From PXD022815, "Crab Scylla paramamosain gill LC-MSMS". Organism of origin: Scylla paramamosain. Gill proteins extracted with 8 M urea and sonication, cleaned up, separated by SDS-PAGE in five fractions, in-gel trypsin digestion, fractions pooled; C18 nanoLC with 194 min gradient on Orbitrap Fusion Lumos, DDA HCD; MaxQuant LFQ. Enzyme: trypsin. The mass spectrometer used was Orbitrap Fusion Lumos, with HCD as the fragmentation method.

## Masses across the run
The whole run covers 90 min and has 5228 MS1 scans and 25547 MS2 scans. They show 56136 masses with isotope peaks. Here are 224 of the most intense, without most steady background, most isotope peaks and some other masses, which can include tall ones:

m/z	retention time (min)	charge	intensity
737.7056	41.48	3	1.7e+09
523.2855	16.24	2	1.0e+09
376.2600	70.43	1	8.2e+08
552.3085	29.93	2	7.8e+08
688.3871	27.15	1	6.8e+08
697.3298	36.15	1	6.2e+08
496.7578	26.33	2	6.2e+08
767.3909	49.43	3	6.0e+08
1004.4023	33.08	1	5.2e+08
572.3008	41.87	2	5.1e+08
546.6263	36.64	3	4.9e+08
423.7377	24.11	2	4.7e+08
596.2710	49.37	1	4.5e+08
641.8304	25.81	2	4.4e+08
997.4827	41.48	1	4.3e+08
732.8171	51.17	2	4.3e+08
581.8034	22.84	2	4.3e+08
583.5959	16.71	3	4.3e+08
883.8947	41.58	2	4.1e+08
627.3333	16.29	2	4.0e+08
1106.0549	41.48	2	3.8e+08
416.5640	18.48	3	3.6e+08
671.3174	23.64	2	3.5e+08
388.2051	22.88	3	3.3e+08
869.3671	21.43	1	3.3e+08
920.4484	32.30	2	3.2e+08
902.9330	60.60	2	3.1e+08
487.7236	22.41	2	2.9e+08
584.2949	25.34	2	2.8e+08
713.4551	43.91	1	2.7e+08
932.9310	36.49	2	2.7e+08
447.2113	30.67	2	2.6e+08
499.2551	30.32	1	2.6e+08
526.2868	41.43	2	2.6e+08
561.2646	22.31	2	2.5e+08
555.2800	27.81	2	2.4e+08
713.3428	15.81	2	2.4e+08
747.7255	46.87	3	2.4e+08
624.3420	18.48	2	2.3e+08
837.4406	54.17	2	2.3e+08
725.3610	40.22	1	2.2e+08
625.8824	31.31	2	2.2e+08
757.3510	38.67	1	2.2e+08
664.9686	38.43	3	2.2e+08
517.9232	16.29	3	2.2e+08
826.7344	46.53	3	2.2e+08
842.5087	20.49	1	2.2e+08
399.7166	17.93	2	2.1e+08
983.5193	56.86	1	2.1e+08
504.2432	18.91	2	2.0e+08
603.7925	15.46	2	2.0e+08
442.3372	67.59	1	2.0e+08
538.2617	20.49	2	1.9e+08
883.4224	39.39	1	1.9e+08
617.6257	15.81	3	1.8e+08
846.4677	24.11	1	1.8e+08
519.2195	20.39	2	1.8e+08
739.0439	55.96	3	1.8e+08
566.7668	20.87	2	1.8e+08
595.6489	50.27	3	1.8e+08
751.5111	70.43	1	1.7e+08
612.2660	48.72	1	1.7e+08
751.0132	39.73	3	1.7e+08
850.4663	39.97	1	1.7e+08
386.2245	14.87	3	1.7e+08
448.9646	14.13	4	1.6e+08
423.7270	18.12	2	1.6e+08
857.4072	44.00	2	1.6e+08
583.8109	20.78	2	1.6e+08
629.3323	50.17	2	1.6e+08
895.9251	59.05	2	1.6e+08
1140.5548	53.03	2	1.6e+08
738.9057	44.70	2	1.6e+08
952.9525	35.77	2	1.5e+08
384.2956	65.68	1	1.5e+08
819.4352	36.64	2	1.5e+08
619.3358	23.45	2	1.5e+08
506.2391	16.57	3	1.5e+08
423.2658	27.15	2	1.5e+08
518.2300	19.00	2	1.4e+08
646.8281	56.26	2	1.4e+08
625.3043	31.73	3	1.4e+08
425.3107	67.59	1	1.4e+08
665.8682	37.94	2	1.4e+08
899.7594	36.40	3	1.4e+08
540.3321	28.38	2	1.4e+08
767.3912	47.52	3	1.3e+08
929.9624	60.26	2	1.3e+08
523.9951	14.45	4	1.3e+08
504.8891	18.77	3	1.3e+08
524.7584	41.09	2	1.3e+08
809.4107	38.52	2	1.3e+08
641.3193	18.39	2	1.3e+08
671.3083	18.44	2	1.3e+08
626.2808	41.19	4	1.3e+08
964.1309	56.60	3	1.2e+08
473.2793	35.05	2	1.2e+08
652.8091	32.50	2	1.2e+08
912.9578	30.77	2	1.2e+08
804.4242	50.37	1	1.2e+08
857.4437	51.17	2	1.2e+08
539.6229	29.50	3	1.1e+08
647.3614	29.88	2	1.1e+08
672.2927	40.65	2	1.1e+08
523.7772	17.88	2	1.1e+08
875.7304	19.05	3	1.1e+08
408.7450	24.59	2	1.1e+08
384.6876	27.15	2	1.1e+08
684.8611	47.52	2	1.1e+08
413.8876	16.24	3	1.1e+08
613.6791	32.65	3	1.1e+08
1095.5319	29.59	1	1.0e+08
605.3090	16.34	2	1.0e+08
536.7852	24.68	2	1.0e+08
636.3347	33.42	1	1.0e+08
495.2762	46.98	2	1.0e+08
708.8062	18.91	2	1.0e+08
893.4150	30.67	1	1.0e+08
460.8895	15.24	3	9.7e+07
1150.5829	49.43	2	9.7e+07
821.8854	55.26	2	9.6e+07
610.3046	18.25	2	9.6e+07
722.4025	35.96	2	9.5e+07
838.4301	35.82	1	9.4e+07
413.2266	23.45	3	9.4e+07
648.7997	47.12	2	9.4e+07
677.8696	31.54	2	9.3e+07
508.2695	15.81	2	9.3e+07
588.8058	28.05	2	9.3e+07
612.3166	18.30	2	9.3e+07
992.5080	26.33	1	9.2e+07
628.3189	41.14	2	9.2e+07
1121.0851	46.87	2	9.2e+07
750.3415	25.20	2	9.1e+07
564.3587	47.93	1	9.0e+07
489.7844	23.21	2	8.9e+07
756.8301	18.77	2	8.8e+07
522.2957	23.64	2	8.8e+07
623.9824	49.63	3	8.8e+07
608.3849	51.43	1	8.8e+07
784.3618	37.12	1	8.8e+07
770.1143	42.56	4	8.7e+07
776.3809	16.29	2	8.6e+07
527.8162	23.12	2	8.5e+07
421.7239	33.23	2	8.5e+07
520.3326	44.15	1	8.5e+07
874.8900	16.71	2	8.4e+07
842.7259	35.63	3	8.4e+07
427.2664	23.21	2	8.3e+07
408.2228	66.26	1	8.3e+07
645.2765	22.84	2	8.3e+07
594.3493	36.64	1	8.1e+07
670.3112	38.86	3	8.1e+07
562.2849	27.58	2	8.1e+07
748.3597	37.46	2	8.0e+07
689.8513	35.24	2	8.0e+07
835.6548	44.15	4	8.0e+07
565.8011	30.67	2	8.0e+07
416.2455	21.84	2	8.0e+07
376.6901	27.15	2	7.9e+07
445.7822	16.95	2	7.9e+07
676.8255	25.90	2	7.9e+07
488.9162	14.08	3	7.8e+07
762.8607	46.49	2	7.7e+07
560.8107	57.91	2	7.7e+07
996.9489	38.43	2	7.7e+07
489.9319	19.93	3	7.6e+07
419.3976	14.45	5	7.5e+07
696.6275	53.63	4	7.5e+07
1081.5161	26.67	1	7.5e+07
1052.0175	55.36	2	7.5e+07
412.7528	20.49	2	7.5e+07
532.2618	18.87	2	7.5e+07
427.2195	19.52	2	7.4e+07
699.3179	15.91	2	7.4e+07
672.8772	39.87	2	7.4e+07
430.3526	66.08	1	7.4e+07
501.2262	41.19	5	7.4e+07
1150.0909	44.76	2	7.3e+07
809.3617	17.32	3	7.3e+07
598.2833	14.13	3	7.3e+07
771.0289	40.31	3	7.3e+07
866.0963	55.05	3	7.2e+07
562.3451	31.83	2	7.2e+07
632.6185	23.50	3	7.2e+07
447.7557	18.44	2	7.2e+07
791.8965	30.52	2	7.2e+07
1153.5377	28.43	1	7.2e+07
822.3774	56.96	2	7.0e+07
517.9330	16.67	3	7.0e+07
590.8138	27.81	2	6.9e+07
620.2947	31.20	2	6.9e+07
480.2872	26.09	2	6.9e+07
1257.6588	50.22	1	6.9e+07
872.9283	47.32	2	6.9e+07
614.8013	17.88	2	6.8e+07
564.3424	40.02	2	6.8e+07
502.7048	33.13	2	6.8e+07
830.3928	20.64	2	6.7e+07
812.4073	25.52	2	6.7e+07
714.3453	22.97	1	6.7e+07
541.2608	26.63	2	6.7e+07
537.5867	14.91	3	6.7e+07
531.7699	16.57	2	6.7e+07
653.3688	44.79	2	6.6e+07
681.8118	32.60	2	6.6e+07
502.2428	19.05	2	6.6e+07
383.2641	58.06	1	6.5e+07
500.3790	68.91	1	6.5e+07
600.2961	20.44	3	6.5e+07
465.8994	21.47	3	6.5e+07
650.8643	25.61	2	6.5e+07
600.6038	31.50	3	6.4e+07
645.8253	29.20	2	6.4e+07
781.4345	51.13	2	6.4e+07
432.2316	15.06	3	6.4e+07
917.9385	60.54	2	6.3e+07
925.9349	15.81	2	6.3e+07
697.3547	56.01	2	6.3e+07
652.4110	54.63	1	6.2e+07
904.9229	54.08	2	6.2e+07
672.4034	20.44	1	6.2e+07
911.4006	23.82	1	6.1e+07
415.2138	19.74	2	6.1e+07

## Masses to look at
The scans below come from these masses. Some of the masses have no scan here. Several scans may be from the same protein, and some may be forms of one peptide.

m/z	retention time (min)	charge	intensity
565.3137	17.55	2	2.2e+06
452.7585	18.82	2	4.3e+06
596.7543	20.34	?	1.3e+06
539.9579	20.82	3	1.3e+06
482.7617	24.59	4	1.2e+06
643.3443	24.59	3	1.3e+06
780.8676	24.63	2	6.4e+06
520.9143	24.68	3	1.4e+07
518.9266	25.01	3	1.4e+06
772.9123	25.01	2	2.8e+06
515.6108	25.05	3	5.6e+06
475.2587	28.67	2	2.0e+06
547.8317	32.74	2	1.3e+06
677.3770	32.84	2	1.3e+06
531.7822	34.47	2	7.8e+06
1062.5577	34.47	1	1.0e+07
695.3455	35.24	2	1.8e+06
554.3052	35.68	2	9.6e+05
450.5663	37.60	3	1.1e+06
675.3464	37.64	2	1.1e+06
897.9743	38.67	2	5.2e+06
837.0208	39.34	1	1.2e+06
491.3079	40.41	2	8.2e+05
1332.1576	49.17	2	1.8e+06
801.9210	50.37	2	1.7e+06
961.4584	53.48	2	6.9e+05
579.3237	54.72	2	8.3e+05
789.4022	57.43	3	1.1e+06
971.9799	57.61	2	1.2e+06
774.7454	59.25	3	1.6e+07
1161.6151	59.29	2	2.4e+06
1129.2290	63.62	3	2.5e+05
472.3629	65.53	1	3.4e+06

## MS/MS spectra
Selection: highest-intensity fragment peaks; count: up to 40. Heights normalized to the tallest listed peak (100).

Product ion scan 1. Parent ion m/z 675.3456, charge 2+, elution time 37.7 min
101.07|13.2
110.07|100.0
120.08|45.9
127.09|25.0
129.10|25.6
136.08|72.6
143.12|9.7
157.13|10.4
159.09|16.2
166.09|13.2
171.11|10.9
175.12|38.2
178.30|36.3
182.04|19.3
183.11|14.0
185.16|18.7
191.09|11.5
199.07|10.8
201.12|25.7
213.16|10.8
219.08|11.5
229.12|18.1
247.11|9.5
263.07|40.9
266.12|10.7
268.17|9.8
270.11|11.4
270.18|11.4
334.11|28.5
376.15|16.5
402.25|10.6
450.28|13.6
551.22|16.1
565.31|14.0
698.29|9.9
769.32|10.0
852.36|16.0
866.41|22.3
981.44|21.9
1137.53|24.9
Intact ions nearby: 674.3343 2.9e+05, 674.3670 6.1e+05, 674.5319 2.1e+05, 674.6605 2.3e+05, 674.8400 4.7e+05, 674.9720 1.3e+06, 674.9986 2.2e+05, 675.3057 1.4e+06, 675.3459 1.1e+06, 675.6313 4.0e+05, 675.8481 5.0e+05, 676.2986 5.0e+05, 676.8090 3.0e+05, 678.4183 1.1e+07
Assignment: VLGVDWDDKFR
Est. probability: 99%
Source protein: AAA+ ATPase domain-containing protein (O3P69_001483, A0AAW0UXR1)
Interpreted peaks: 175.12 y1 | 450.28 y3 | 565.31 y4 | 866.41 y6 | 981.44 y7 | 1137.53 y9 | 213.16 b2 | 270.18 b3 | 185.16 a2 | 120.08 immonium F | 159.09 immonium W

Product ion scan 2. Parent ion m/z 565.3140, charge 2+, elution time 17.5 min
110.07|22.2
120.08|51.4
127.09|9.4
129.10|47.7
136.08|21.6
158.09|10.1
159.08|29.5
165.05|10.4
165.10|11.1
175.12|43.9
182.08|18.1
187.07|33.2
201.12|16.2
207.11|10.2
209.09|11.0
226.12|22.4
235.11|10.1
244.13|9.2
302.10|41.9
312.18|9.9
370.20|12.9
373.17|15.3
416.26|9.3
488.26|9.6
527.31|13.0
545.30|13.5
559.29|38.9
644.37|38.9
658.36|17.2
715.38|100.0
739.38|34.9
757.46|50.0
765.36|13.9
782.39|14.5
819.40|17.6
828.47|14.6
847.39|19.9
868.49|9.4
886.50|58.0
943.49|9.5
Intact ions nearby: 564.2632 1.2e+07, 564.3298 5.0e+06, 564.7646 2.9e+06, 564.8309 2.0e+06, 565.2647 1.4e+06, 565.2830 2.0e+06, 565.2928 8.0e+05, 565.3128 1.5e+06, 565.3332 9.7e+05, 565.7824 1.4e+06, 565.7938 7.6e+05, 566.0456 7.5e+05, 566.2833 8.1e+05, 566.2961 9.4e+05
Assignment: DKEIVEQLR
Est. probability: 99%
Source protein: AAA+ ATPase domain-containing protein (O3P69_001483, A0AAW0UXR1)
Interpreted peaks: 175.12 y1 | 416.26 y3 | 545.30 y4 | 644.37 y5 | 757.46 y6 | 886.50 y7 | 244.13 b2 | 373.17 b3 | 158.09 y1-NH3 | 868.49 y7-H2O | 226.12 b2-H2O
Apparently also in the isolation window: DADIGVAQANR [z=2] - 187.07 b2 | 302.10 b3 | 488.26 y4 | 559.29 y5 | 658.36 y6 | 715.38 y7 | 828.47 y8 | 943.49 y9

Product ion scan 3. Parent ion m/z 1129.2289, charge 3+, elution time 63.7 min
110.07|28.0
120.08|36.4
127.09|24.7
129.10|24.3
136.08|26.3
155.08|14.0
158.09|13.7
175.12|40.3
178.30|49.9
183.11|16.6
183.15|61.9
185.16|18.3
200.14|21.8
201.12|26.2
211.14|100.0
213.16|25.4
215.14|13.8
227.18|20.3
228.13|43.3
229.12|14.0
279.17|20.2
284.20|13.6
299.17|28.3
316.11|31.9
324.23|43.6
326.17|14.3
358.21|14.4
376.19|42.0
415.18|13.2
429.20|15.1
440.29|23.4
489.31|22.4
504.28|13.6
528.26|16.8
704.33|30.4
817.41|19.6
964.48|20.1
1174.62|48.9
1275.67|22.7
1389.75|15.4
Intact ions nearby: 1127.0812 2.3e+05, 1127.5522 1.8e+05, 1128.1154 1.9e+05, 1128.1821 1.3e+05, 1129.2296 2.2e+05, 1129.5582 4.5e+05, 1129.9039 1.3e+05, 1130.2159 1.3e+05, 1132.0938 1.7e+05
Assignment: LNDGPM(ox)VN(deam)GESPGSNLGLNLLTPLFIGGVDNSR picked at isotope +1
Est. probability: 55%
Runners-up: LNDGPM(ox)VNGESPGSNLGLN(deam)LLTPLFIGGVDNSR picked at isotope +1 (15%); LNDGPM(ox)VNGESPGSN(deam)LGLNLLTPLFIGGVDNSR picked at isotope +1 (15%); LN(deam)DGPM(ox)VNGESPGSNLGLNLLTPLFIGGVDNSR picked at isotope +1 (5%)
Source protein: Basement membrane-specific heparan sulfate proteoglycan core protein (O3P69_003490, A0AAW0UMJ9)
Interpreted peaks (top candidate): 175.12 y1 | 376.19 y3 | 704.33 y7 | 817.41 y8 | 964.48 y9 | 1174.62 y11 | 1275.67 y12 | 228.13 b2 | 158.09 y1-NH3 | 200.14 a2 | 284.20 LGL internal | 358.21 PLF internal | 120.08 immonium F

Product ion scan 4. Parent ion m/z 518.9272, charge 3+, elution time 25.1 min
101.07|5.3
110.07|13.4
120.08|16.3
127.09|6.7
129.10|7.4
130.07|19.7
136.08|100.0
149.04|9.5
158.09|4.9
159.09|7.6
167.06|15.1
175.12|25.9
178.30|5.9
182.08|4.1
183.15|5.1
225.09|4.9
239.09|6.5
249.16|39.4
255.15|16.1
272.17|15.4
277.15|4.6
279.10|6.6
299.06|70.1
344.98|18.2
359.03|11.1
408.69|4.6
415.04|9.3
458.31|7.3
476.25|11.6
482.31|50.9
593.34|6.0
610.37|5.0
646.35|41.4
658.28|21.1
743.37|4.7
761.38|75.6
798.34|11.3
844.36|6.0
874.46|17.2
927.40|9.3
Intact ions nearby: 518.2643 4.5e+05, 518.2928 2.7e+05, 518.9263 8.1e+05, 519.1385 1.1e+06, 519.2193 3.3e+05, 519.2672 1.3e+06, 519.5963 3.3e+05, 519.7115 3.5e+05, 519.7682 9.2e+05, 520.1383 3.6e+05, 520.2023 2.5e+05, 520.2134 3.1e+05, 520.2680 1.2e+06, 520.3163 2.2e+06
Assignment: VGDRDDWTQPLPR
Est. probability: 99%
Source protein: RNA helicase (O3P69_019169, A0AAW0SWR5)
Interpreted peaks: 175.12 y1 | 272.17 y2 | 482.31 y4 | 610.37 y5 | 658.28 b6 | 844.36 b7 | 158.09 y1-NH3 | 255.15 y2-NH3 | 593.34 y5-NH3 | 927.40 b8-H2O | 129.10 a2 | 101.07 immonium Q | 159.09 immonium W
Apparently also in the isolation window: YLDGLTAER [z=2] - 277.15 b2 | 476.25 y4 | 646.35 y6 | 761.38 y7 | 874.46 y8

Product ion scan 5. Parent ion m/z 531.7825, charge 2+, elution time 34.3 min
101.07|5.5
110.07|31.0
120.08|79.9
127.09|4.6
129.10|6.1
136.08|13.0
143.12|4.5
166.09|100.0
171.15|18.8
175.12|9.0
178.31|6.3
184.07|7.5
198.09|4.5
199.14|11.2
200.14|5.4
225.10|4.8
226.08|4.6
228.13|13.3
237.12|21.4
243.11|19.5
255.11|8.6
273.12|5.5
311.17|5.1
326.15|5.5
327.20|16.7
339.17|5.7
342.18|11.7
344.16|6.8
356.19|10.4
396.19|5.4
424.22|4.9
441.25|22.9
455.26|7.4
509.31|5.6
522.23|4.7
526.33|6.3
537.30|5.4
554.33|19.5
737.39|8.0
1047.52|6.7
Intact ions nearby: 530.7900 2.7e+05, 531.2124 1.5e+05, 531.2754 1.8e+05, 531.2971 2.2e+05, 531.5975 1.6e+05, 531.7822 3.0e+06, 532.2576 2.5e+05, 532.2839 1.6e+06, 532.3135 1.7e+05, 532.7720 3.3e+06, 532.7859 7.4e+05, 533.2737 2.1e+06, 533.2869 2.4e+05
Assignment: VVQNIGGSAAF
Est. probability: 99%
Source protein: Basement membrane-specific heparan sulfate proteoglycan core protein (O3P69_003490, A0AAW0UMJ9)
Interpreted peaks: 166.09 y1 | 237.12 y2 | 199.14 b2 | 327.20 b3 | 441.25 b4 | 554.33 b5 | 424.22 b4-NH3 | 537.30 b5-NH3 | 737.39 b8-H2O | 171.15 a2 | 526.33 a5 | 200.14 VQ-CO internal | 228.13 VQ internal | 243.11 QN internal | 273.12 GGSA internal | 342.18 VQN internal | 356.19 QNI internal | 455.26 VQNI internal | 101.07 immonium Q | 120.08 immonium F

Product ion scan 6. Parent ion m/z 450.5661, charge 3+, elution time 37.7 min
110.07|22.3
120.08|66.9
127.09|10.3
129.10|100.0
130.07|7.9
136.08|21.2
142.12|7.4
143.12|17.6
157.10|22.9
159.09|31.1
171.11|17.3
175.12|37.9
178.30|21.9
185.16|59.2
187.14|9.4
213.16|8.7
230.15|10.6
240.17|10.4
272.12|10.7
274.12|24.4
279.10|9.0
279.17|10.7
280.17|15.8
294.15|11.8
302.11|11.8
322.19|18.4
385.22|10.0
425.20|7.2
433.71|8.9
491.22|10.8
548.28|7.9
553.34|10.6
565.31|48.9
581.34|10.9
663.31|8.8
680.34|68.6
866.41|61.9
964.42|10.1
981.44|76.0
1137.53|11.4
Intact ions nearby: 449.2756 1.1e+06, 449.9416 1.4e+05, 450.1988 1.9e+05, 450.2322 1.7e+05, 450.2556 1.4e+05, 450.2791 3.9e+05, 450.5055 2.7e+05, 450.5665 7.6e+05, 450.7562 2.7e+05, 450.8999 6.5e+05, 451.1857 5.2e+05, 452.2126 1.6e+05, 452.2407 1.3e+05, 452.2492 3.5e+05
The same neutral mass as scan 1, in a different charge state and at about the same time. Recurring here: scan 1's b2, y1, y4, y6, y7 and y9.
Assignment: VLGVDWDDKFR
Est. probability: 99%
Source protein: AAA+ ATPase domain-containing protein (O3P69_001483, A0AAW0UXR1)
Interpreted peaks: 175.12 y1 | 322.19 y2 | 565.31 y4 | 680.34 y5 | 866.41 y6 | 433.71 y6++ | 981.44 y7 | 491.22 y7++ | 1137.53 y9 | 213.16 b2 | 548.28 y4-NH3 | 663.31 y5-NH3 | 425.20 y6-NH3++ | 964.42 y7-NH3 | 185.16 a2 | 129.10 GV-CO internal | 143.12 LG-CO internal | 157.10 GV internal | 171.11 LG internal | 272.12 GVD internal | 274.12 DW-CO internal | 302.11 DW internal | 120.08 immonium F | 159.09 immonium W

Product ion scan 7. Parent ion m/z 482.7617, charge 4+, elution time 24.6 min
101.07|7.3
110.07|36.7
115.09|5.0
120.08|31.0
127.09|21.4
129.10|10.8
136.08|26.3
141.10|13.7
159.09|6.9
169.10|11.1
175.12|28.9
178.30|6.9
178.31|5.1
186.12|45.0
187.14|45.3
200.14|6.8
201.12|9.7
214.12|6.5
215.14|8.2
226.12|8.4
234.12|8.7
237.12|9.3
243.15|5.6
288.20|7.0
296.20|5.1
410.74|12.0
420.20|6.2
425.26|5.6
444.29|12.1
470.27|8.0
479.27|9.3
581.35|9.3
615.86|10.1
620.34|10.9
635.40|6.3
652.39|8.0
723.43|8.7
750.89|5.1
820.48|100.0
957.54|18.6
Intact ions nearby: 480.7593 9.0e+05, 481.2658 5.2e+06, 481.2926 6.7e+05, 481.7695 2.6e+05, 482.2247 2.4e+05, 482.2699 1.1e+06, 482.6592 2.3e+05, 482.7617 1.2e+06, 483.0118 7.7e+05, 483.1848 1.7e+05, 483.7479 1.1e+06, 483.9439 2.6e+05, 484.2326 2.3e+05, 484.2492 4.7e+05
Assignment: NVTINFGPQHPAAHGVLR
Est. probability: 99%
Source protein: Complex I-49kD (O3P69_011595, A0AAW0T8G9)
Interpreted peaks: 175.12 y1 | 288.20 y2 | 444.29 y4 | 581.35 y5 | 652.39 y6 | 723.43 y7 | 820.48 y8 | 410.74 y8++ | 957.54 y9 | 479.27 y9++ | 620.34 y12++ | 750.89 y14++ | 214.12 b2 | 186.12 a2 | 141.10 PA-CO internal | 169.10 PA internal | 187.14 TI-CO internal | 201.12 VT internal | 215.14 TI internal | 226.12 PQ internal | 420.20 GPQH internal | 101.07 immonium Q | 110.07 immonium H | 120.08 immonium F

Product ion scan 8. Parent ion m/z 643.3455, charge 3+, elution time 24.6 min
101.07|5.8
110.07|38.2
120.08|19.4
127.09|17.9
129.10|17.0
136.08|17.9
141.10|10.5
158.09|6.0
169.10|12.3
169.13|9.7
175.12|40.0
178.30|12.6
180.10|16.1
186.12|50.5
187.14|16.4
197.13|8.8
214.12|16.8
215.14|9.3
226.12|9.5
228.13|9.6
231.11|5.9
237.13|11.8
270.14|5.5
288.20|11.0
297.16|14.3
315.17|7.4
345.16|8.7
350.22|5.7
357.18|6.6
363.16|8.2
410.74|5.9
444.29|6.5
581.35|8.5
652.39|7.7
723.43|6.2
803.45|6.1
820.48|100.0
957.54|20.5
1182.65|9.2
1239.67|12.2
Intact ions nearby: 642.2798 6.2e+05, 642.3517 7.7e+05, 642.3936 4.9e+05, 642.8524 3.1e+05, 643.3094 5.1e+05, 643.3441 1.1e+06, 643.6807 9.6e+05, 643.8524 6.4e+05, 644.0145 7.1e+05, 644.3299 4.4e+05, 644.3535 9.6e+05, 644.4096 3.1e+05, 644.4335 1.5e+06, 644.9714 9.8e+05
Same neutral mass as scan 7, at another charge and at about the same time. The peaks in common include scan 7's y2, y4, y5, y6, y7, y8, y8++ and y9.
Assignment: NVTINFGPQHPAAHGVLR
Est. probability: 99%
Source protein: Complex I-49kD (O3P69_011595, A0AAW0T8G9)
Interpreted peaks: 175.12 y1 | 288.20 y2 | 444.29 y4 | 581.35 y5 | 652.39 y6 | 723.43 y7 | 820.48 y8 | 410.74 y8++ | 957.54 y9 | 1182.65 y11 | 1239.67 y12 | 214.12 b2 | 315.17 b3 | 158.09 y1-NH3 | 803.45 y8-NH3 | 297.16 b3-H2O | 186.12 a2 | 141.10 PA-CO internal | 169.10 PA internal | 187.14 TI-CO internal | 197.13 TI-H2O internal | 215.14 TI internal | 226.12 PQ internal | 228.13 IN internal | 101.07 immonium Q | 110.07 immonium H | 120.08 immonium F

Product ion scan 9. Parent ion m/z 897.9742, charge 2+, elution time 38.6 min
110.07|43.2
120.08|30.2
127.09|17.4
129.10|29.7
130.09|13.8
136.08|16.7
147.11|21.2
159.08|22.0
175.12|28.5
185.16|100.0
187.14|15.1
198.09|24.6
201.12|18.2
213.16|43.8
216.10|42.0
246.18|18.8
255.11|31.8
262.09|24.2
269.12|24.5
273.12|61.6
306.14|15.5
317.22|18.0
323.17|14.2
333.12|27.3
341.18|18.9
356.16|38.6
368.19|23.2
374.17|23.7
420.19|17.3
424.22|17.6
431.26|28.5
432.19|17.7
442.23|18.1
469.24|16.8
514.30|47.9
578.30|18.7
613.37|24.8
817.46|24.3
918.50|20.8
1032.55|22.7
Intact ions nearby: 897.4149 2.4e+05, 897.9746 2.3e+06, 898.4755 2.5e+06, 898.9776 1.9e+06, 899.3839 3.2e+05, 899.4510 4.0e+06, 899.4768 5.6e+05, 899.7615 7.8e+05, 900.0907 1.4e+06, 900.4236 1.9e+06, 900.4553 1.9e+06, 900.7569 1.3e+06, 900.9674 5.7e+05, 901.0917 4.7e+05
Assignment: LVTGNTLNTGFVM(ox)NAVK
Est. probability: 90%
Source protein: Basement membrane-specific heparan sulfate proteoglycan core protein (O3P69_003490, A0AAW0UMJ9)
Interpreted peaks: 147.11 y1 | 246.18 y2 | 317.22 y3 | 431.26 y4 | 578.30 y5 | 213.16 b2 | 129.10 y1-H2O | 130.09 y1-NH3 | 514.30 y5-CH4SO | 613.37 y6-CH4SO | 817.46 y8-CH4SO | 918.50 y9-CH4SO | 1032.55 y10-CH4SO | 185.16 a2 | 255.11 TGN-H2O internal | 273.12 TGN internal | 306.14 TGF internal | 333.12 M(ox)NA internal | 374.17 TGNT internal | 420.19 NTGF internal | 432.19 VM(ox)NA internal | 120.08 immonium F

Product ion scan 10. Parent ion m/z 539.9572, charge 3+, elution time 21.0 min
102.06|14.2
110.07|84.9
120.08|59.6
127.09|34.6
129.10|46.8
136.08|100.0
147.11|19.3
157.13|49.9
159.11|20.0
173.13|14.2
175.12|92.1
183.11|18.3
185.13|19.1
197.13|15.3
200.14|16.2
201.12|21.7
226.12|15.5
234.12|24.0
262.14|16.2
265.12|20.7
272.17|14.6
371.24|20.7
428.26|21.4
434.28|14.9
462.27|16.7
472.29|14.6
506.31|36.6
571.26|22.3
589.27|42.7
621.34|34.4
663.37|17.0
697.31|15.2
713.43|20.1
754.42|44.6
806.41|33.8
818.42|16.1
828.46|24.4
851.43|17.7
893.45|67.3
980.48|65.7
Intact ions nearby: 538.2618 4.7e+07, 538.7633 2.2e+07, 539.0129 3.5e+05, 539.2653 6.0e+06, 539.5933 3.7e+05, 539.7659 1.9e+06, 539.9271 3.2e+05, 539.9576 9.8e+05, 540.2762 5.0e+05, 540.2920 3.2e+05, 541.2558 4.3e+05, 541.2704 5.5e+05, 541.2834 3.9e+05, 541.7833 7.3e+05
Assignment: AIAEYNKDQLTPVR
Est. probability: 90%
Source protein: F-actin-capping protein subunit alpha (O3P69_001725, A0AAW0V3D4)
Interpreted peaks: 175.12 y1 | 371.24 y3 | 472.29 y4 | 713.43 y6 | 828.46 y7 | 185.13 b2 | 157.13 a2 | 102.06 immonium E | 136.08 immonium Y

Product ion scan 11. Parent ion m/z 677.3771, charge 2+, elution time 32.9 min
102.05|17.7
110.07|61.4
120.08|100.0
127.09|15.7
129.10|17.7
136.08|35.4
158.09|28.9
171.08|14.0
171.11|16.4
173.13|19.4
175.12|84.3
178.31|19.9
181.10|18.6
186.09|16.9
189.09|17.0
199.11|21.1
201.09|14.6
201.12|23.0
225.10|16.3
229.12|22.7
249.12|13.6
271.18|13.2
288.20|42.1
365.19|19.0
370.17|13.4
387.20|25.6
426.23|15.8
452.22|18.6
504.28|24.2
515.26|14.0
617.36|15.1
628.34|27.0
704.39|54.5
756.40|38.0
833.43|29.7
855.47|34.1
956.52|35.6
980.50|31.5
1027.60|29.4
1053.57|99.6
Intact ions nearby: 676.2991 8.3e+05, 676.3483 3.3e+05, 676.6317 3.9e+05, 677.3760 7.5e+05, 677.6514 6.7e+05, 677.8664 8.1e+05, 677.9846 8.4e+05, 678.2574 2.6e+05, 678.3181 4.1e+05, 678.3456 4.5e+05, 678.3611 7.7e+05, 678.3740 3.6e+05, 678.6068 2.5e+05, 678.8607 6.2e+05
Assignment: unidentified

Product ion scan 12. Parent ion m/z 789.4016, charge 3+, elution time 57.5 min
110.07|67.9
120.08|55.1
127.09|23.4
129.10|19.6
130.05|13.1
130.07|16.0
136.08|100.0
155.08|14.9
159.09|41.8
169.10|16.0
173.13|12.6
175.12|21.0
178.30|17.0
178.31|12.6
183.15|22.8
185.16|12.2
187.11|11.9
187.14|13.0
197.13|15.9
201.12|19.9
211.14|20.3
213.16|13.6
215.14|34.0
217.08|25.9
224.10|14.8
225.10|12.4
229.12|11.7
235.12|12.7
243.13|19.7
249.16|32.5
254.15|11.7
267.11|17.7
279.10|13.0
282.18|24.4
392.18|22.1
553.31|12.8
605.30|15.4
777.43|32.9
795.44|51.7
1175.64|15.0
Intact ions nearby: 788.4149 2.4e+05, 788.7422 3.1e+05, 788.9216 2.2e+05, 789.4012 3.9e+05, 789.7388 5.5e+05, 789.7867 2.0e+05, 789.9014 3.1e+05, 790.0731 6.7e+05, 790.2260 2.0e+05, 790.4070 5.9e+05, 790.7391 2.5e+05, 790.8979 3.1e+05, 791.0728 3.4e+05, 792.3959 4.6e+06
Assignment: EIALRPDPLSTVEYIDM(ox)M(ox)IK
Est. probability: 60%
Source protein: AAA+ ATPase domain-containing protein (O3P69_001483, A0AAW0UXR1), if the peptide is right
Interpreted peaks: 243.13 b2 | 795.44 b7 | 129.10 y1-H2O | 605.30 y5-CH4SO | 777.43 b7-H2O | 1175.64 b11-H2O | 215.14 a2 | 392.18 VEY internal | 136.08 immonium Y

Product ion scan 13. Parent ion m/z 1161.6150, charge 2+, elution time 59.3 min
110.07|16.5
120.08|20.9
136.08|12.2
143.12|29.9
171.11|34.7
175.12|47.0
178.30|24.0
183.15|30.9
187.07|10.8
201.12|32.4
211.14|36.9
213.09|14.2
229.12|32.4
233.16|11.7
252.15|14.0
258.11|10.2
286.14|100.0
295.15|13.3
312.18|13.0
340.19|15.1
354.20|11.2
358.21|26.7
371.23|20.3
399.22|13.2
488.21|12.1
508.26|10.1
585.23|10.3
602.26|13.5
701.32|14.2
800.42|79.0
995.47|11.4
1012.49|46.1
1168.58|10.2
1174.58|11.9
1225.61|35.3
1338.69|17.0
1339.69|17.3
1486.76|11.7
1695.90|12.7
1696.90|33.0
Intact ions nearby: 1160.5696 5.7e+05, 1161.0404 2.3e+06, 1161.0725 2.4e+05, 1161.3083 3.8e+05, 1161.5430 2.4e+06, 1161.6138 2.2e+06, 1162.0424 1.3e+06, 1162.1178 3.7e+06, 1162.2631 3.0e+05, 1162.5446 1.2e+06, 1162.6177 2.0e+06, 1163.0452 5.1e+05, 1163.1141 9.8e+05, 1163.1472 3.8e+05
Assignment: GLDLVEPLFLGGVPDFQNVHR
Est. probability: 99%
Source protein: Basement membrane-specific heparan sulfate proteoglycan core protein (O3P69_003490, A0AAW0UMJ9)
Interpreted peaks: 175.12 y1 | 312.18 y2 | 800.42 y6 | 1012.49 y8 | 1168.58 y10 | 1225.61 y11 | 1338.69 y12 | 1695.90 y15 | 171.11 b2 | 286.14 b3 | 399.22 b4 | 295.15 y2-NH3 | 508.26 y4-NH3 | 995.47 y8-NH3 | 143.12 a2 | 371.23 a4 | 183.15 PL-CO internal | 201.12 LD-CO internal | 211.14 PL internal | 213.09 PD internal | 229.12 LD internal | 340.19 EPL internal | 358.21 PLF internal | 488.21 PDFQ internal | 602.26 PDFQN internal | 701.32 PDFQNV internal | 110.07 immonium H | 120.08 immonium F | 1339.69 y12 isotope

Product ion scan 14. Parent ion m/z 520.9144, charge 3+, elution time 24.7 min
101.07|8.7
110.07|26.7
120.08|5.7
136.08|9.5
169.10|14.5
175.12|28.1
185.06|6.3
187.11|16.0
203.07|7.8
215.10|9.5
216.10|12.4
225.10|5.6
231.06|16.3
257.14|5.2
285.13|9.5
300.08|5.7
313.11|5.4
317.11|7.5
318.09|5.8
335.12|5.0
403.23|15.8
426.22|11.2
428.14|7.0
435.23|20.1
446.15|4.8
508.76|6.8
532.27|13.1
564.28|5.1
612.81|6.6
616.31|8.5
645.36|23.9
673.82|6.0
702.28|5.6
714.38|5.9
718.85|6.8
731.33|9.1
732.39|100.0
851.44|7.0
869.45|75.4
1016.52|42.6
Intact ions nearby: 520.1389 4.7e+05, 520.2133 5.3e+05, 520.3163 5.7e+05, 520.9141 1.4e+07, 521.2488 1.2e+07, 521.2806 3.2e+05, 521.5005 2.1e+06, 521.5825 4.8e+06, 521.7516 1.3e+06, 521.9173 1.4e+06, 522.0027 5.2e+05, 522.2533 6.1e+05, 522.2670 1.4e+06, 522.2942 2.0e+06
Assignment: VDDSQFHSLEVER
Est. probability: 99%
Source protein: Basement membrane-specific heparan sulfate proteoglycan core protein (O3P69_003490, A0AAW0UMJ9)
Interpreted peaks: 175.12 y1 | 403.23 y3 | 532.27 y4 | 645.36 y5 | 732.39 y6 | 869.45 y7 | 435.23 y7++ | 1016.52 y8 | 508.76 y8++ | 616.31 y10++ | 673.82 y11++ | 731.33 y12++ | 215.10 b2 | 714.38 y6-H2O | 851.44 y7-H2O | 426.22 y7-H2O++ | 564.28 y9-NH3++ | 187.11 a2 | 185.06 DS-H2O internal | 203.07 DS internal | 216.10 SQ internal | 225.10 HS internal | 231.06 DD internal | 257.14 FH-CO internal | 285.13 FH internal | 300.08 DDS-H2O internal | 318.09 DDS internal | 446.15 DDSQ internal | 101.07 immonium Q | 110.07 immonium H | 120.08 immonium F

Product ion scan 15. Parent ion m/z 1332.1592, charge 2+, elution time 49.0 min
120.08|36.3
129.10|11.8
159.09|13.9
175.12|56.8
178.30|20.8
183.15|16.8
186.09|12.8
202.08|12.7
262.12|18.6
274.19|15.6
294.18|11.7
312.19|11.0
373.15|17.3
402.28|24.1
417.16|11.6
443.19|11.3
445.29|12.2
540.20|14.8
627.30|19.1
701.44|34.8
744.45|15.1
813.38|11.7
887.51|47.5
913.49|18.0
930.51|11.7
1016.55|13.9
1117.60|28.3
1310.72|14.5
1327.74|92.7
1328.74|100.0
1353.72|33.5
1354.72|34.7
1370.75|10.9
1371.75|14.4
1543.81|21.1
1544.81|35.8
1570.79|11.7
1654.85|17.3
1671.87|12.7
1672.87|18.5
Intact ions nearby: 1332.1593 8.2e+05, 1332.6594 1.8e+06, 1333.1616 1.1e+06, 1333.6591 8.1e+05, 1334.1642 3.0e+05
Assignment: not identified

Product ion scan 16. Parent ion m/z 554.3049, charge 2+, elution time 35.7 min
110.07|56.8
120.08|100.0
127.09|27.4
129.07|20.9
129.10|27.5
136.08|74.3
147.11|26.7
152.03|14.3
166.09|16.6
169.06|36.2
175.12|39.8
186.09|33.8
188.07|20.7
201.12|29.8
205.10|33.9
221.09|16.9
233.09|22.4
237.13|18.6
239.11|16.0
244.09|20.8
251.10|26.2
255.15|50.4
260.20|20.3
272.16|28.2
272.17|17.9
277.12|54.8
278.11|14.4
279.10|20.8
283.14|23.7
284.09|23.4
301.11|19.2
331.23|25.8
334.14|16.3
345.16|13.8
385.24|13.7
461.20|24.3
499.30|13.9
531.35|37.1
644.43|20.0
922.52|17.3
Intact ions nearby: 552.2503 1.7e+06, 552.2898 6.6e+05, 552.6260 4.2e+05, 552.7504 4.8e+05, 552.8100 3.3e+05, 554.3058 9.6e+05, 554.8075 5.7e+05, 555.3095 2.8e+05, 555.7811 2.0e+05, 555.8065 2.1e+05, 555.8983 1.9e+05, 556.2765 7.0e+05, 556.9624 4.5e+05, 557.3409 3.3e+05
Assignment: GQDYISIAIK
Est. probability: 99%
Source protein: Basement membrane-specific heparan sulfate proteoglycan core protein (O3P69_003490, A0AAW0UMJ9)
Interpreted peaks: 147.11 y1 | 260.20 y2 | 331.23 y3 | 531.35 y5 | 644.43 y6 | 922.52 y8 | 186.09 b2 | 301.11 b3 | 129.10 y1-H2O | 169.06 b2-NH3 | 284.09 b3-NH3 | 272.16 SIA internal | 385.24 ISIA internal | 136.08 immonium Y

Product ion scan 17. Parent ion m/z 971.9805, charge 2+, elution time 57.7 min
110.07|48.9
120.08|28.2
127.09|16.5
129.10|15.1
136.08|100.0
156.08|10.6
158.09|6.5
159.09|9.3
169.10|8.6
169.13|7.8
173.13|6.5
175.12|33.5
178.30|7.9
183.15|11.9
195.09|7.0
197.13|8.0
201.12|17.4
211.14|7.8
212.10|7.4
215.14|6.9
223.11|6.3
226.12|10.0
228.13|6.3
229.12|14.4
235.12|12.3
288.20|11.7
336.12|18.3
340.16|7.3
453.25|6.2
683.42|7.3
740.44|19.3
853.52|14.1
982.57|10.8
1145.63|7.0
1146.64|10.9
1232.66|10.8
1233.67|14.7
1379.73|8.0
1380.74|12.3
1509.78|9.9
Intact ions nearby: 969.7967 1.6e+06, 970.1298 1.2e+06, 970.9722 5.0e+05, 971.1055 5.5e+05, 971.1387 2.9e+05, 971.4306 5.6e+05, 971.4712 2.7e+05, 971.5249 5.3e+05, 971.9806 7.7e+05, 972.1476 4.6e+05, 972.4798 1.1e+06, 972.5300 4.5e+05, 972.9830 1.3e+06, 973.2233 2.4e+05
Assignment: DGYVEFSYELGGGPAIIR
Est. probability: 99%
Source protein: Basement membrane-specific heparan sulfate proteoglycan core protein (O3P69_003490, A0AAW0UMJ9)
Interpreted peaks: 175.12 y1 | 288.20 y2 | 683.42 y7 | 740.44 y8 | 853.52 y9 | 982.57 y10 | 1145.63 y11 | 1232.66 y12 | 1379.73 y13 | 336.12 b3 | 158.09 y1-NH3 | 169.10 PA internal | 201.12 VE-CO internal | 212.10 GGP internal | 226.12 GPA internal | 228.13 LGG internal | 229.12 VE internal | 120.08 immonium F | 136.08 immonium Y | 1233.67 y12 isotope | 1380.74 y13 isotope

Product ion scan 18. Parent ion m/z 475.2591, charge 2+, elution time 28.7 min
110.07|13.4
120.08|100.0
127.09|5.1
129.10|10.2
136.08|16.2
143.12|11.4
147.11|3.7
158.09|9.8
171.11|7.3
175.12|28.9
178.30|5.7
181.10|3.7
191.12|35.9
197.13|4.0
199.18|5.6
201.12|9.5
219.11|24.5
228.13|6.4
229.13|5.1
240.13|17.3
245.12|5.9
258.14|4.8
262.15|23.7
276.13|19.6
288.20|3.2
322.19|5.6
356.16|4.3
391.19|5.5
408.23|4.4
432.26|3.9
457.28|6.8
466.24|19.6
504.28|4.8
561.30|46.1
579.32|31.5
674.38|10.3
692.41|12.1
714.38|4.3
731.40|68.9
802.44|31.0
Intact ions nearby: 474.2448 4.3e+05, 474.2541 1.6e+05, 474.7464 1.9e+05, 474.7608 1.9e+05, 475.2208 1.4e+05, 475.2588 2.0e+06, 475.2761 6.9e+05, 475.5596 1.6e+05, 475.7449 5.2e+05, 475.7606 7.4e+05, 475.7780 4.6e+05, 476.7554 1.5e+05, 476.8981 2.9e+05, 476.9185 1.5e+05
Assignment: FAGLGLESR
Est. probability: 99%
Source protein: RNA helicase (O3P69_019169, A0AAW0SWR5)
Interpreted peaks: 175.12 y1 | 262.15 y2 | 391.19 y3 | 504.28 y4 | 561.30 y5 | 674.38 y6 | 731.40 y7 | 802.44 y8 | 219.11 b2 | 276.13 b3 | 158.09 y1-NH3 | 245.12 y2-NH3 | 714.38 y7-NH3 | 191.12 a2 | 143.12 GL-CO internal | 171.11 GL internal | 228.13 GLG internal | 120.08 immonium F

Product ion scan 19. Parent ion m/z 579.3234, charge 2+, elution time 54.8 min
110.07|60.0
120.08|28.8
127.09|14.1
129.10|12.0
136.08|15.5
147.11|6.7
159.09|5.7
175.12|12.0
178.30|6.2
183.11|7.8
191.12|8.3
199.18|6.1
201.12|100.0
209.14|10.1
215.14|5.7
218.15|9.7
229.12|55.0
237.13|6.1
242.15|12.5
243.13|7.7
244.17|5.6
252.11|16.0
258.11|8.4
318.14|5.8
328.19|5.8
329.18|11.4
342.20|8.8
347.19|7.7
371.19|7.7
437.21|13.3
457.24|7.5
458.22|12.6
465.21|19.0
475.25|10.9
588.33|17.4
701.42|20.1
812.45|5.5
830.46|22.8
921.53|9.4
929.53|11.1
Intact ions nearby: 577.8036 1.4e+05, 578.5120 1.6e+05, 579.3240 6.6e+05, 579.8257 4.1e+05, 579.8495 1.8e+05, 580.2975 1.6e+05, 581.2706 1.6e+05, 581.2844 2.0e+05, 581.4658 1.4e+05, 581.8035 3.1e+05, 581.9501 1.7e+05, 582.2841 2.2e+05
Assignment: DLVELLQEAK
Est. probability: 99%
Source protein: RNA helicase (O3P69_019169, A0AAW0SWR5)
Interpreted peaks: 147.11 y1 | 218.15 y2 | 347.19 y3 | 475.25 y4 | 588.33 y5 | 701.42 y6 | 830.46 y7 | 929.53 y8 | 229.12 b2 | 328.19 b3 | 129.10 y1-H2O | 329.18 y3-H2O | 457.24 y4-H2O | 458.22 y4-NH3 | 812.45 y7-H2O | 201.12 a2 | 215.14 EL-CO internal | 242.15 LQ internal | 243.13 EL internal | 258.11 QE internal | 342.20 LVE internal | 371.19 LQE internal

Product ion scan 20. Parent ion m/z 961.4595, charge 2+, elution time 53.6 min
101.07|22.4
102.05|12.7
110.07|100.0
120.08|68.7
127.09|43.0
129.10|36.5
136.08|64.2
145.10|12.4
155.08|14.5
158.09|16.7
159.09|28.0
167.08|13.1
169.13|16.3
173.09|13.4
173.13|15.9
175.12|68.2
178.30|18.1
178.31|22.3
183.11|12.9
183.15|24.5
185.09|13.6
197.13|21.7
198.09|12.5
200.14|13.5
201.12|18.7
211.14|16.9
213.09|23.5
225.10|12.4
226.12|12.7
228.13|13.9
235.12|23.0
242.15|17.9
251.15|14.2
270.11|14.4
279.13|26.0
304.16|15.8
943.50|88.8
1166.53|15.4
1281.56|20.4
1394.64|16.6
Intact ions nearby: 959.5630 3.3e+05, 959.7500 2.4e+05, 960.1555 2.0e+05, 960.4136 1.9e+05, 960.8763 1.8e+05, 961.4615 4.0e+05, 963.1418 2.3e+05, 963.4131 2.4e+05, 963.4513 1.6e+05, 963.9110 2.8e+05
Assignment: TAQNLIDEIQAEYEER
Est. probability: 80%
Source protein: AAA+ ATPase domain-containing protein (O3P69_001483, A0AAW0UXR1), if the peptide is right
Interpreted peaks: 175.12 y1 | 304.16 y2 | 1166.53 y9 | 1281.56 y10 | 1394.64 y11 | 173.09 b2 | 158.09 y1-NH3 | 155.08 b2-H2O | 145.10 a2 | 101.07 immonium Q | 102.05 immonium E | 136.08 immonium Y

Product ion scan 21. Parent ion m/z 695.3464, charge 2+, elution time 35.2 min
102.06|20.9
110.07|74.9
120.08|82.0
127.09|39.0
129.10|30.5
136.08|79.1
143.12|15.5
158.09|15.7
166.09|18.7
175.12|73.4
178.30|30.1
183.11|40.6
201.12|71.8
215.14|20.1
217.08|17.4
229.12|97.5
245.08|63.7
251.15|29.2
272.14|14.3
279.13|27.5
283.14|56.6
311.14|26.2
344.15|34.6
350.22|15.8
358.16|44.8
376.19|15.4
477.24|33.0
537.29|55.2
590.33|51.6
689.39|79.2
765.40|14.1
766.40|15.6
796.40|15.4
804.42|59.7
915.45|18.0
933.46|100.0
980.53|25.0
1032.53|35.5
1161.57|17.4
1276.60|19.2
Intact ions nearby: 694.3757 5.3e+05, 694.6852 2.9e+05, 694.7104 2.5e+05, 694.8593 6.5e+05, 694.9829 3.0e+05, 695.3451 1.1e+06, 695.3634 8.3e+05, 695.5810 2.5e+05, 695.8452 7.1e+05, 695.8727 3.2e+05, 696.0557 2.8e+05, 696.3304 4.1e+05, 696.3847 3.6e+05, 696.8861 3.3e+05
Assignment: LDEVEDVLTSNR
Est. probability: 99%
Source protein: Complex I-49kD (O3P69_011595, A0AAW0T8G9)
Interpreted peaks: 175.12 y1 | 376.19 y3 | 477.24 y4 | 590.33 y5 | 689.39 y6 | 804.42 y7 | 933.46 y8 | 1032.53 y9 | 1161.57 y10 | 1276.60 y11 | 229.12 b2 | 358.16 b3 | 158.09 y1-NH3 | 272.14 y2-NH3 | 915.45 y8-H2O | 201.12 a2 | 215.14 LT internal | 217.08 DE-CO internal | 245.08 DE internal | 344.15 DEV internal | 102.06 immonium E

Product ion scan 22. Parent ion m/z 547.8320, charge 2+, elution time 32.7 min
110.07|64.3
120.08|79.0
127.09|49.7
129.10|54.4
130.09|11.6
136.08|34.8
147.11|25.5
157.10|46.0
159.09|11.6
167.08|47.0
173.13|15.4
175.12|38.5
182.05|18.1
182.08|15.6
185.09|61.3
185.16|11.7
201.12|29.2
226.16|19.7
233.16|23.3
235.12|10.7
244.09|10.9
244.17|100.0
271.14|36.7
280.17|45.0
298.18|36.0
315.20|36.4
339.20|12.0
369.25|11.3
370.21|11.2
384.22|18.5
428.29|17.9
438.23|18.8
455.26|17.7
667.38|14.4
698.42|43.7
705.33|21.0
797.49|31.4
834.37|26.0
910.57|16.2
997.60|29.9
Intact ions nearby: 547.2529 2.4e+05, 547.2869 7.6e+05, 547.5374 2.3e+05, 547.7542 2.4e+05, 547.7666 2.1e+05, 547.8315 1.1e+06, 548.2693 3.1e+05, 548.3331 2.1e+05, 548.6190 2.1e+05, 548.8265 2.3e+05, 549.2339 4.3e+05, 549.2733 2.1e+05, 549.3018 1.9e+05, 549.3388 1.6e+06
Assignment: PSLVGNVLAPK
Est. probability: 99%
Source protein: Superoxide dismutase (O3P69_002814, A0AAW0UQL7)
Interpreted peaks: 147.11 y1 | 244.17 y2 | 315.20 y3 | 428.29 y4 | 698.42 y7 | 797.49 y8 | 910.57 y9 | 997.60 y10 | 185.09 b2 | 298.18 b3 | 667.38 b7 | 129.10 y1-H2O | 130.09 y1-NH3 | 226.16 y2-H2O | 167.08 b2-H2O | 280.17 b3-H2O | 157.10 a2 | 173.13 SL-CO internal | 201.12 SL internal | 271.14 VGN internal | 370.21 VGNV internal | 384.22 LVGN internal

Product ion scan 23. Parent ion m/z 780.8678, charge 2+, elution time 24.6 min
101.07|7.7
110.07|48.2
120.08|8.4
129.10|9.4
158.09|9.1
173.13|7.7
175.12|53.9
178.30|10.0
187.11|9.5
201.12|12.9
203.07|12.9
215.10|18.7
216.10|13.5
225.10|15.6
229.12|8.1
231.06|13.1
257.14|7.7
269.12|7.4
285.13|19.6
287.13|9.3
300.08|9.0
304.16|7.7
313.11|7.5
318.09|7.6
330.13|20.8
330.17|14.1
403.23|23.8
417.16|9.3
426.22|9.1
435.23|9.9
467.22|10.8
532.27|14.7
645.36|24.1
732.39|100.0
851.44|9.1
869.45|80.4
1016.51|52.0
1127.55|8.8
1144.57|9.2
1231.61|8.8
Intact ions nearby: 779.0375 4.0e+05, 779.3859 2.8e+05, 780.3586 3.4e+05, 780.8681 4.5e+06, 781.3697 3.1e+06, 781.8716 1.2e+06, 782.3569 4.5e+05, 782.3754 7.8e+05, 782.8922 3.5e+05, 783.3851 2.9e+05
Same neutral mass as scan 14, at another charge and at about the same time. Shared peaks include that scan's y1, y3, y4, y5, y6, y7, y7++ and y8.
Assignment: VDDSQFHSLEVER
Est. probability: 99%
Source protein: Basement membrane-specific heparan sulfate proteoglycan core protein (O3P69_003490, A0AAW0UMJ9)
Interpreted peaks: 175.12 y1 | 304.16 y2 | 403.23 y3 | 532.27 y4 | 645.36 y5 | 732.39 y6 | 869.45 y7 | 435.23 y7++ | 1016.51 y8 | 1144.57 y9 | 1231.61 y10 | 215.10 b2 | 330.13 b3 | 417.16 b4 | 158.09 y1-NH3 | 287.13 y2-NH3 | 851.44 y7-H2O | 426.22 y7-H2O++ | 1127.55 y9-NH3 | 187.11 a2 | 173.13 SL-CO internal | 201.12 SL internal | 203.07 DS internal | 216.10 SQ internal | 225.10 HS internal | 229.12 EV internal | 231.06 DD internal | 257.14 FH-CO internal | 285.13 FH internal | 300.08 DDS-H2O internal | 318.09 DDS internal | 330.17 SLE internal | 467.22 HSLE internal | 101.07 immonium Q | 110.07 immonium H | 120.08 immonium F

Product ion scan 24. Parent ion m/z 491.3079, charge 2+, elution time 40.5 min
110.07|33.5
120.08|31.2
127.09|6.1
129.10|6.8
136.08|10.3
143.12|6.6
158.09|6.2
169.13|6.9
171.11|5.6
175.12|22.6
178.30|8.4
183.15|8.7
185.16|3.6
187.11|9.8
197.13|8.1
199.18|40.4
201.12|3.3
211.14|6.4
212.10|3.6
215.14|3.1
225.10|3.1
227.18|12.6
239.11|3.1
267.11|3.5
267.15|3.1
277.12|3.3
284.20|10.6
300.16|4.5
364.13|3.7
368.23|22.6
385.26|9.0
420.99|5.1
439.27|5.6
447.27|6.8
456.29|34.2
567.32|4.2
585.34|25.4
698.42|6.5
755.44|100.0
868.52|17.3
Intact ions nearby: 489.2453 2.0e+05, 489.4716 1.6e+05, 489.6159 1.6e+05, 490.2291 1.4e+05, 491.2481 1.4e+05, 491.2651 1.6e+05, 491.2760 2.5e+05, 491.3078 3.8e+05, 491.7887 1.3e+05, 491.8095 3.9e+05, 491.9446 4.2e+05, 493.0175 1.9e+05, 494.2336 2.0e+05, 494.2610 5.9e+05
Assignment: LLGLEAPIR
Est. probability: 99%
Source protein: Complex I-49kD (O3P69_011595, A0AAW0T8G9)
Interpreted peaks: 175.12 y1 | 385.26 y3 | 456.29 y4 | 585.34 y5 | 698.42 y6 | 755.44 y7 | 868.52 y8 | 227.18 b2 | 284.20 b3 | 158.09 y1-NH3 | 368.23 y3-NH3 | 439.27 y4-NH3 | 567.32 y5-H2O | 199.18 a2 | 143.12 LG-CO internal | 171.11 LG internal | 183.15 PI-CO internal | 211.14 PI internal | 300.16 GLE internal

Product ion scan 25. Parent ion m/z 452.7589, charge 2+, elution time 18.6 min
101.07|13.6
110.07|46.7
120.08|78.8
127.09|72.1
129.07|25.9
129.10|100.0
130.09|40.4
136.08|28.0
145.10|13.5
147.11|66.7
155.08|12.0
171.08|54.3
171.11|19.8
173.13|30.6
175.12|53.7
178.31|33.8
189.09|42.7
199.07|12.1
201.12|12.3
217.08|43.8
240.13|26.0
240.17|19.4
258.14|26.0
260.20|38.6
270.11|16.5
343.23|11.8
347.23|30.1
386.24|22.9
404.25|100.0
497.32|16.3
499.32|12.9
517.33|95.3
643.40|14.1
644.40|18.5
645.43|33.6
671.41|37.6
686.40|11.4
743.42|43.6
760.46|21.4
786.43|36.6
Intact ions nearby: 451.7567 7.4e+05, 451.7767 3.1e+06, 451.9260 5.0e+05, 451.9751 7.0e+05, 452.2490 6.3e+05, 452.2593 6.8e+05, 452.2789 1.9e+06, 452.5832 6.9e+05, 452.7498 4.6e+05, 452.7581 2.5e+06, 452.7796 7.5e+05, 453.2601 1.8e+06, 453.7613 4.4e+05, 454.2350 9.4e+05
Assignment: TDK(carb)LGSLK
Est. probability: 50%
Runners-up: (carb)-TDKLGSLK (40%)
The site of the modification is ambiguous.
Source protein: Basement membrane-specific heparan sulfate proteoglycan core protein (O3P69_003490, A0AAW0UMJ9)
Interpreted peaks (top candidate): 147.11 y1 | 260.20 y2 | 347.23 y3 | 404.25 y4 | 517.33 y5 | 217.08 b2 | 129.10 y1-H2O | 130.09 y1-NH3 | 386.24 y4-H2O | 499.32 y5-H2O | 671.41 y6-NH3 | 786.43 y7-NH3 | 199.07 b2-H2O | 189.09 a2 | 171.11 LG internal | 173.13 SL-CO internal | 201.12 SL internal | 240.13 LGS-H2O internal | 258.14 LGS internal

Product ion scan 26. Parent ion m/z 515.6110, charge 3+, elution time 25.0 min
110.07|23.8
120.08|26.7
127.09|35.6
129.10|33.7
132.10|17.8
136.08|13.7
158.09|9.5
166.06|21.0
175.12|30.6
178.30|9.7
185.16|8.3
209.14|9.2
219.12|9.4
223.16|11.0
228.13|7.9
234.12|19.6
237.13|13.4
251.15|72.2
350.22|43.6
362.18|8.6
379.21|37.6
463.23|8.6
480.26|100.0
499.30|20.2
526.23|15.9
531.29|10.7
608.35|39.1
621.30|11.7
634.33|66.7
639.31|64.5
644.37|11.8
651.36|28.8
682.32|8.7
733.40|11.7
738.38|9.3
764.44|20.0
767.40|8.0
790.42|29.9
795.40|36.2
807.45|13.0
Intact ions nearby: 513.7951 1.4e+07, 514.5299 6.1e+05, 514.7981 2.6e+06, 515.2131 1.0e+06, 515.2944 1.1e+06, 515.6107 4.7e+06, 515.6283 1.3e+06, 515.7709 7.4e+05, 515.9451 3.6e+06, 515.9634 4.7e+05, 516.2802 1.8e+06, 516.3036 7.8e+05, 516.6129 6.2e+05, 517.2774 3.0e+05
Assignment: no reliable match

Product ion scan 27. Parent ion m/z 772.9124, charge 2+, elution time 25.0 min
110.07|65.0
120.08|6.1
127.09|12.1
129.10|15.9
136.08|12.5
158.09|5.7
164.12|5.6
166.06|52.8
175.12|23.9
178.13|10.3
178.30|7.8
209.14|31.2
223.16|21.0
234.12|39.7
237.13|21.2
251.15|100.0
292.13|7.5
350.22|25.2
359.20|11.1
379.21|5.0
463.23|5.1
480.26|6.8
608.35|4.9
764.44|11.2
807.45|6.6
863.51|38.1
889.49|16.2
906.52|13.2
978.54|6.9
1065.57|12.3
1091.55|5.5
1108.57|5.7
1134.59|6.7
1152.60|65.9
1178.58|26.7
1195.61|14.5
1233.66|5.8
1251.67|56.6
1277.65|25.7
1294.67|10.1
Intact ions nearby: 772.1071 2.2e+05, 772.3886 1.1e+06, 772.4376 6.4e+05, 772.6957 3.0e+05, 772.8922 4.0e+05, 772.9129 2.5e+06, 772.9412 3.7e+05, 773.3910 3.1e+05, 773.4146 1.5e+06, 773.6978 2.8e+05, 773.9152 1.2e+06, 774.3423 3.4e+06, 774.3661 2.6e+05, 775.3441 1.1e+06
Assignment: none found

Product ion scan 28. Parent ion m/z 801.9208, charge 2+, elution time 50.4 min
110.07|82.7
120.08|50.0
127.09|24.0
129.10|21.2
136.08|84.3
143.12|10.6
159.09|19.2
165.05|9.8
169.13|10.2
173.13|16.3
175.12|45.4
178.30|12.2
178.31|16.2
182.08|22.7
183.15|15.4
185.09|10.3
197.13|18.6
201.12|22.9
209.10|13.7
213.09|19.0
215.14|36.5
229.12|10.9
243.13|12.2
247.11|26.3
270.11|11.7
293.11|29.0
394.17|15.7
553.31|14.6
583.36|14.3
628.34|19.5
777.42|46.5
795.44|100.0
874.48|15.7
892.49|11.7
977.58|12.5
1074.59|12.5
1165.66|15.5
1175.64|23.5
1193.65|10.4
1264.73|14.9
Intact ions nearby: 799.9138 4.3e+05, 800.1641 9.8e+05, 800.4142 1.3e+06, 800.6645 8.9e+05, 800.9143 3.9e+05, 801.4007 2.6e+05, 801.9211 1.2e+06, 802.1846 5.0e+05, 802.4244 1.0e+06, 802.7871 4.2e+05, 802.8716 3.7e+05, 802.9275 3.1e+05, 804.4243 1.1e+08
Assignment: EIALRPDPLSTVEY
Est. probability: 90%
Source protein: AAA+ ATPase domain-containing protein (O3P69_001483, A0AAW0UXR1)
Interpreted peaks: 182.08 y1 | 243.13 b2 | 583.36 b5 | 795.44 b7 | 892.49 b8 | 1193.65 b11 | 293.11 y2-H2O | 777.42 b7-H2O | 874.48 b8-H2O | 1074.59 b10-H2O | 1175.64 b11-H2O | 215.14 a2 | 1165.66 a11 | 173.13 LS-CO internal | 185.09 PD-CO internal | 201.12 LS internal | 213.09 PD internal | 229.12 VE internal | 136.08 immonium Y

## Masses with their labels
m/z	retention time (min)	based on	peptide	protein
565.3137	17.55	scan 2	DKEIVEQLR	AAA+ ATPase domain-containing protein (A0AAW0UXR1)
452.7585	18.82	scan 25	TDK(carb)LGSLK (site uncertain)	Basement membrane-specific heparan sulfate proteoglycan core protein (A0AAW0UMJ9)
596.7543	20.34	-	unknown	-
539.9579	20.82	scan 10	AIAEYNKDQLTPVR	F-actin-capping protein subunit alpha (A0AAW0V3D4)
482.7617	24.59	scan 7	NVTINFGPQHPAAHGVLR	Complex I-49kD (A0AAW0T8G9)
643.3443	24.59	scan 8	NVTINFGPQHPAAHGVLR	Complex I-49kD (A0AAW0T8G9)
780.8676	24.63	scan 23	VDDSQFHSLEVER	Basement membrane-specific heparan sulfate proteoglycan core protein (A0AAW0UMJ9)
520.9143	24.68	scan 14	VDDSQFHSLEVER	Basement membrane-specific heparan sulfate proteoglycan core protein (A0AAW0UMJ9)
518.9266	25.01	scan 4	VGDRDDWTQPLPR	RNA helicase (A0AAW0SWR5)
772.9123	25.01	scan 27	unknown	-
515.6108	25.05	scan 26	unknown	-
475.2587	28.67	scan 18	FAGLGLESR	RNA helicase (A0AAW0SWR5)
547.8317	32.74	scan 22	PSLVGNVLAPK	Superoxide dismutase (A0AAW0UQL7)
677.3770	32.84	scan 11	unknown	-
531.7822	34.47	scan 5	VVQNIGGSAAF	Basement membrane-specific heparan sulfate proteoglycan core protein (A0AAW0UMJ9)
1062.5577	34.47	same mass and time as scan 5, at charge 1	VVQNIGGSAAF	Basement membrane-specific heparan sulfate proteoglycan core protein (A0AAW0UMJ9)
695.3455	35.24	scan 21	LDEVEDVLTSNR	Complex I-49kD (A0AAW0T8G9)
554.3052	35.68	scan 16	GQDYISIAIK	Basement membrane-specific heparan sulfate proteoglycan core protein (A0AAW0UMJ9)
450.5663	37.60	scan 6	VLGVDWDDKFR	AAA+ ATPase domain-containing protein (A0AAW0UXR1)
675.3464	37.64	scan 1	VLGVDWDDKFR	AAA+ ATPase domain-containing protein (A0AAW0UXR1)
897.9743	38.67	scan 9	LVTGNTLNTGFVM(ox)NAVK	Basement membrane-specific heparan sulfate proteoglycan core protein (A0AAW0UMJ9)
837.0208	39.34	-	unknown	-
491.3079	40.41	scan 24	LLGLEAPIR	Complex I-49kD (A0AAW0T8G9)
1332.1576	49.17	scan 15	unknown	-
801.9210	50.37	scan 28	EIALRPDPLSTVEY	AAA+ ATPase domain-containing protein (A0AAW0UXR1)
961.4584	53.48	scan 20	TAQNLIDEIQAEYEER (uncertain)	AAA+ ATPase domain-containing protein (A0AAW0UXR1), if the peptide is right
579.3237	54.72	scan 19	DLVELLQEAK	RNA helicase (A0AAW0SWR5)
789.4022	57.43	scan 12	EIALRPDPLSTVEYIDM(ox)M(ox)IK (uncertain)	AAA+ ATPase domain-containing protein (A0AAW0UXR1), if the peptide is right
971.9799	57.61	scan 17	DGYVEFSYELGGGPAIIR	Basement membrane-specific heparan sulfate proteoglycan core protein (A0AAW0UMJ9)
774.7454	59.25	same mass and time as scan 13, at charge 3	GLDLVEPLFLGGVPDFQNVHR	Basement membrane-specific heparan sulfate proteoglycan core protein (A0AAW0UMJ9)
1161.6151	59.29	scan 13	GLDLVEPLFLGGVPDFQNVHR	Basement membrane-specific heparan sulfate proteoglycan core protein (A0AAW0UMJ9)
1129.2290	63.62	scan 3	LNDGPM(ox)VN(deam)GESPGSNLGLNLLTPLFIGGVDNSR picked at isotope +1 (uncertain)	Basement membrane-specific heparan sulfate proteoglycan core protein (A0AAW0UMJ9)
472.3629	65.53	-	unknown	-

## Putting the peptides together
- Scans 1, 2, 6 and 28: 3 peptides of AAA+ ATPase domain-containing protein (O3P69_001483, A0AAW0UXR1). These scans cover residues 202-210, 527-540 and 661-671 of its 1266 residues. Scans 12 and 20 may belong here too.
- Scans 3, 5, 9, 13, 14, 16, 17, 23 and 25: 8 peptides of Basement membrane-specific heparan sulfate proteoglycan core protein (O3P69_003490, A0AAW0UMJ9). These scans cover residues 2142-2162, 2177-2193, 2371-2411, 2536-2546, 2595-2622 and 2627-2639 of its 2735 residues.
- Scans 4, 18 and 19: 3 peptides of RNA helicase (O3P69_019169, A0AAW0SWR5). These scans cover residues 16-24, 185-197 and 624-633 of its 742 residues.
- Scans 7, 8, 21 and 24: 3 peptides of Complex I-49kD (O3P69_011595, A0AAW0T8G9). These scans cover residues 85-102, 164-172 and 261-272 of its 469 residues.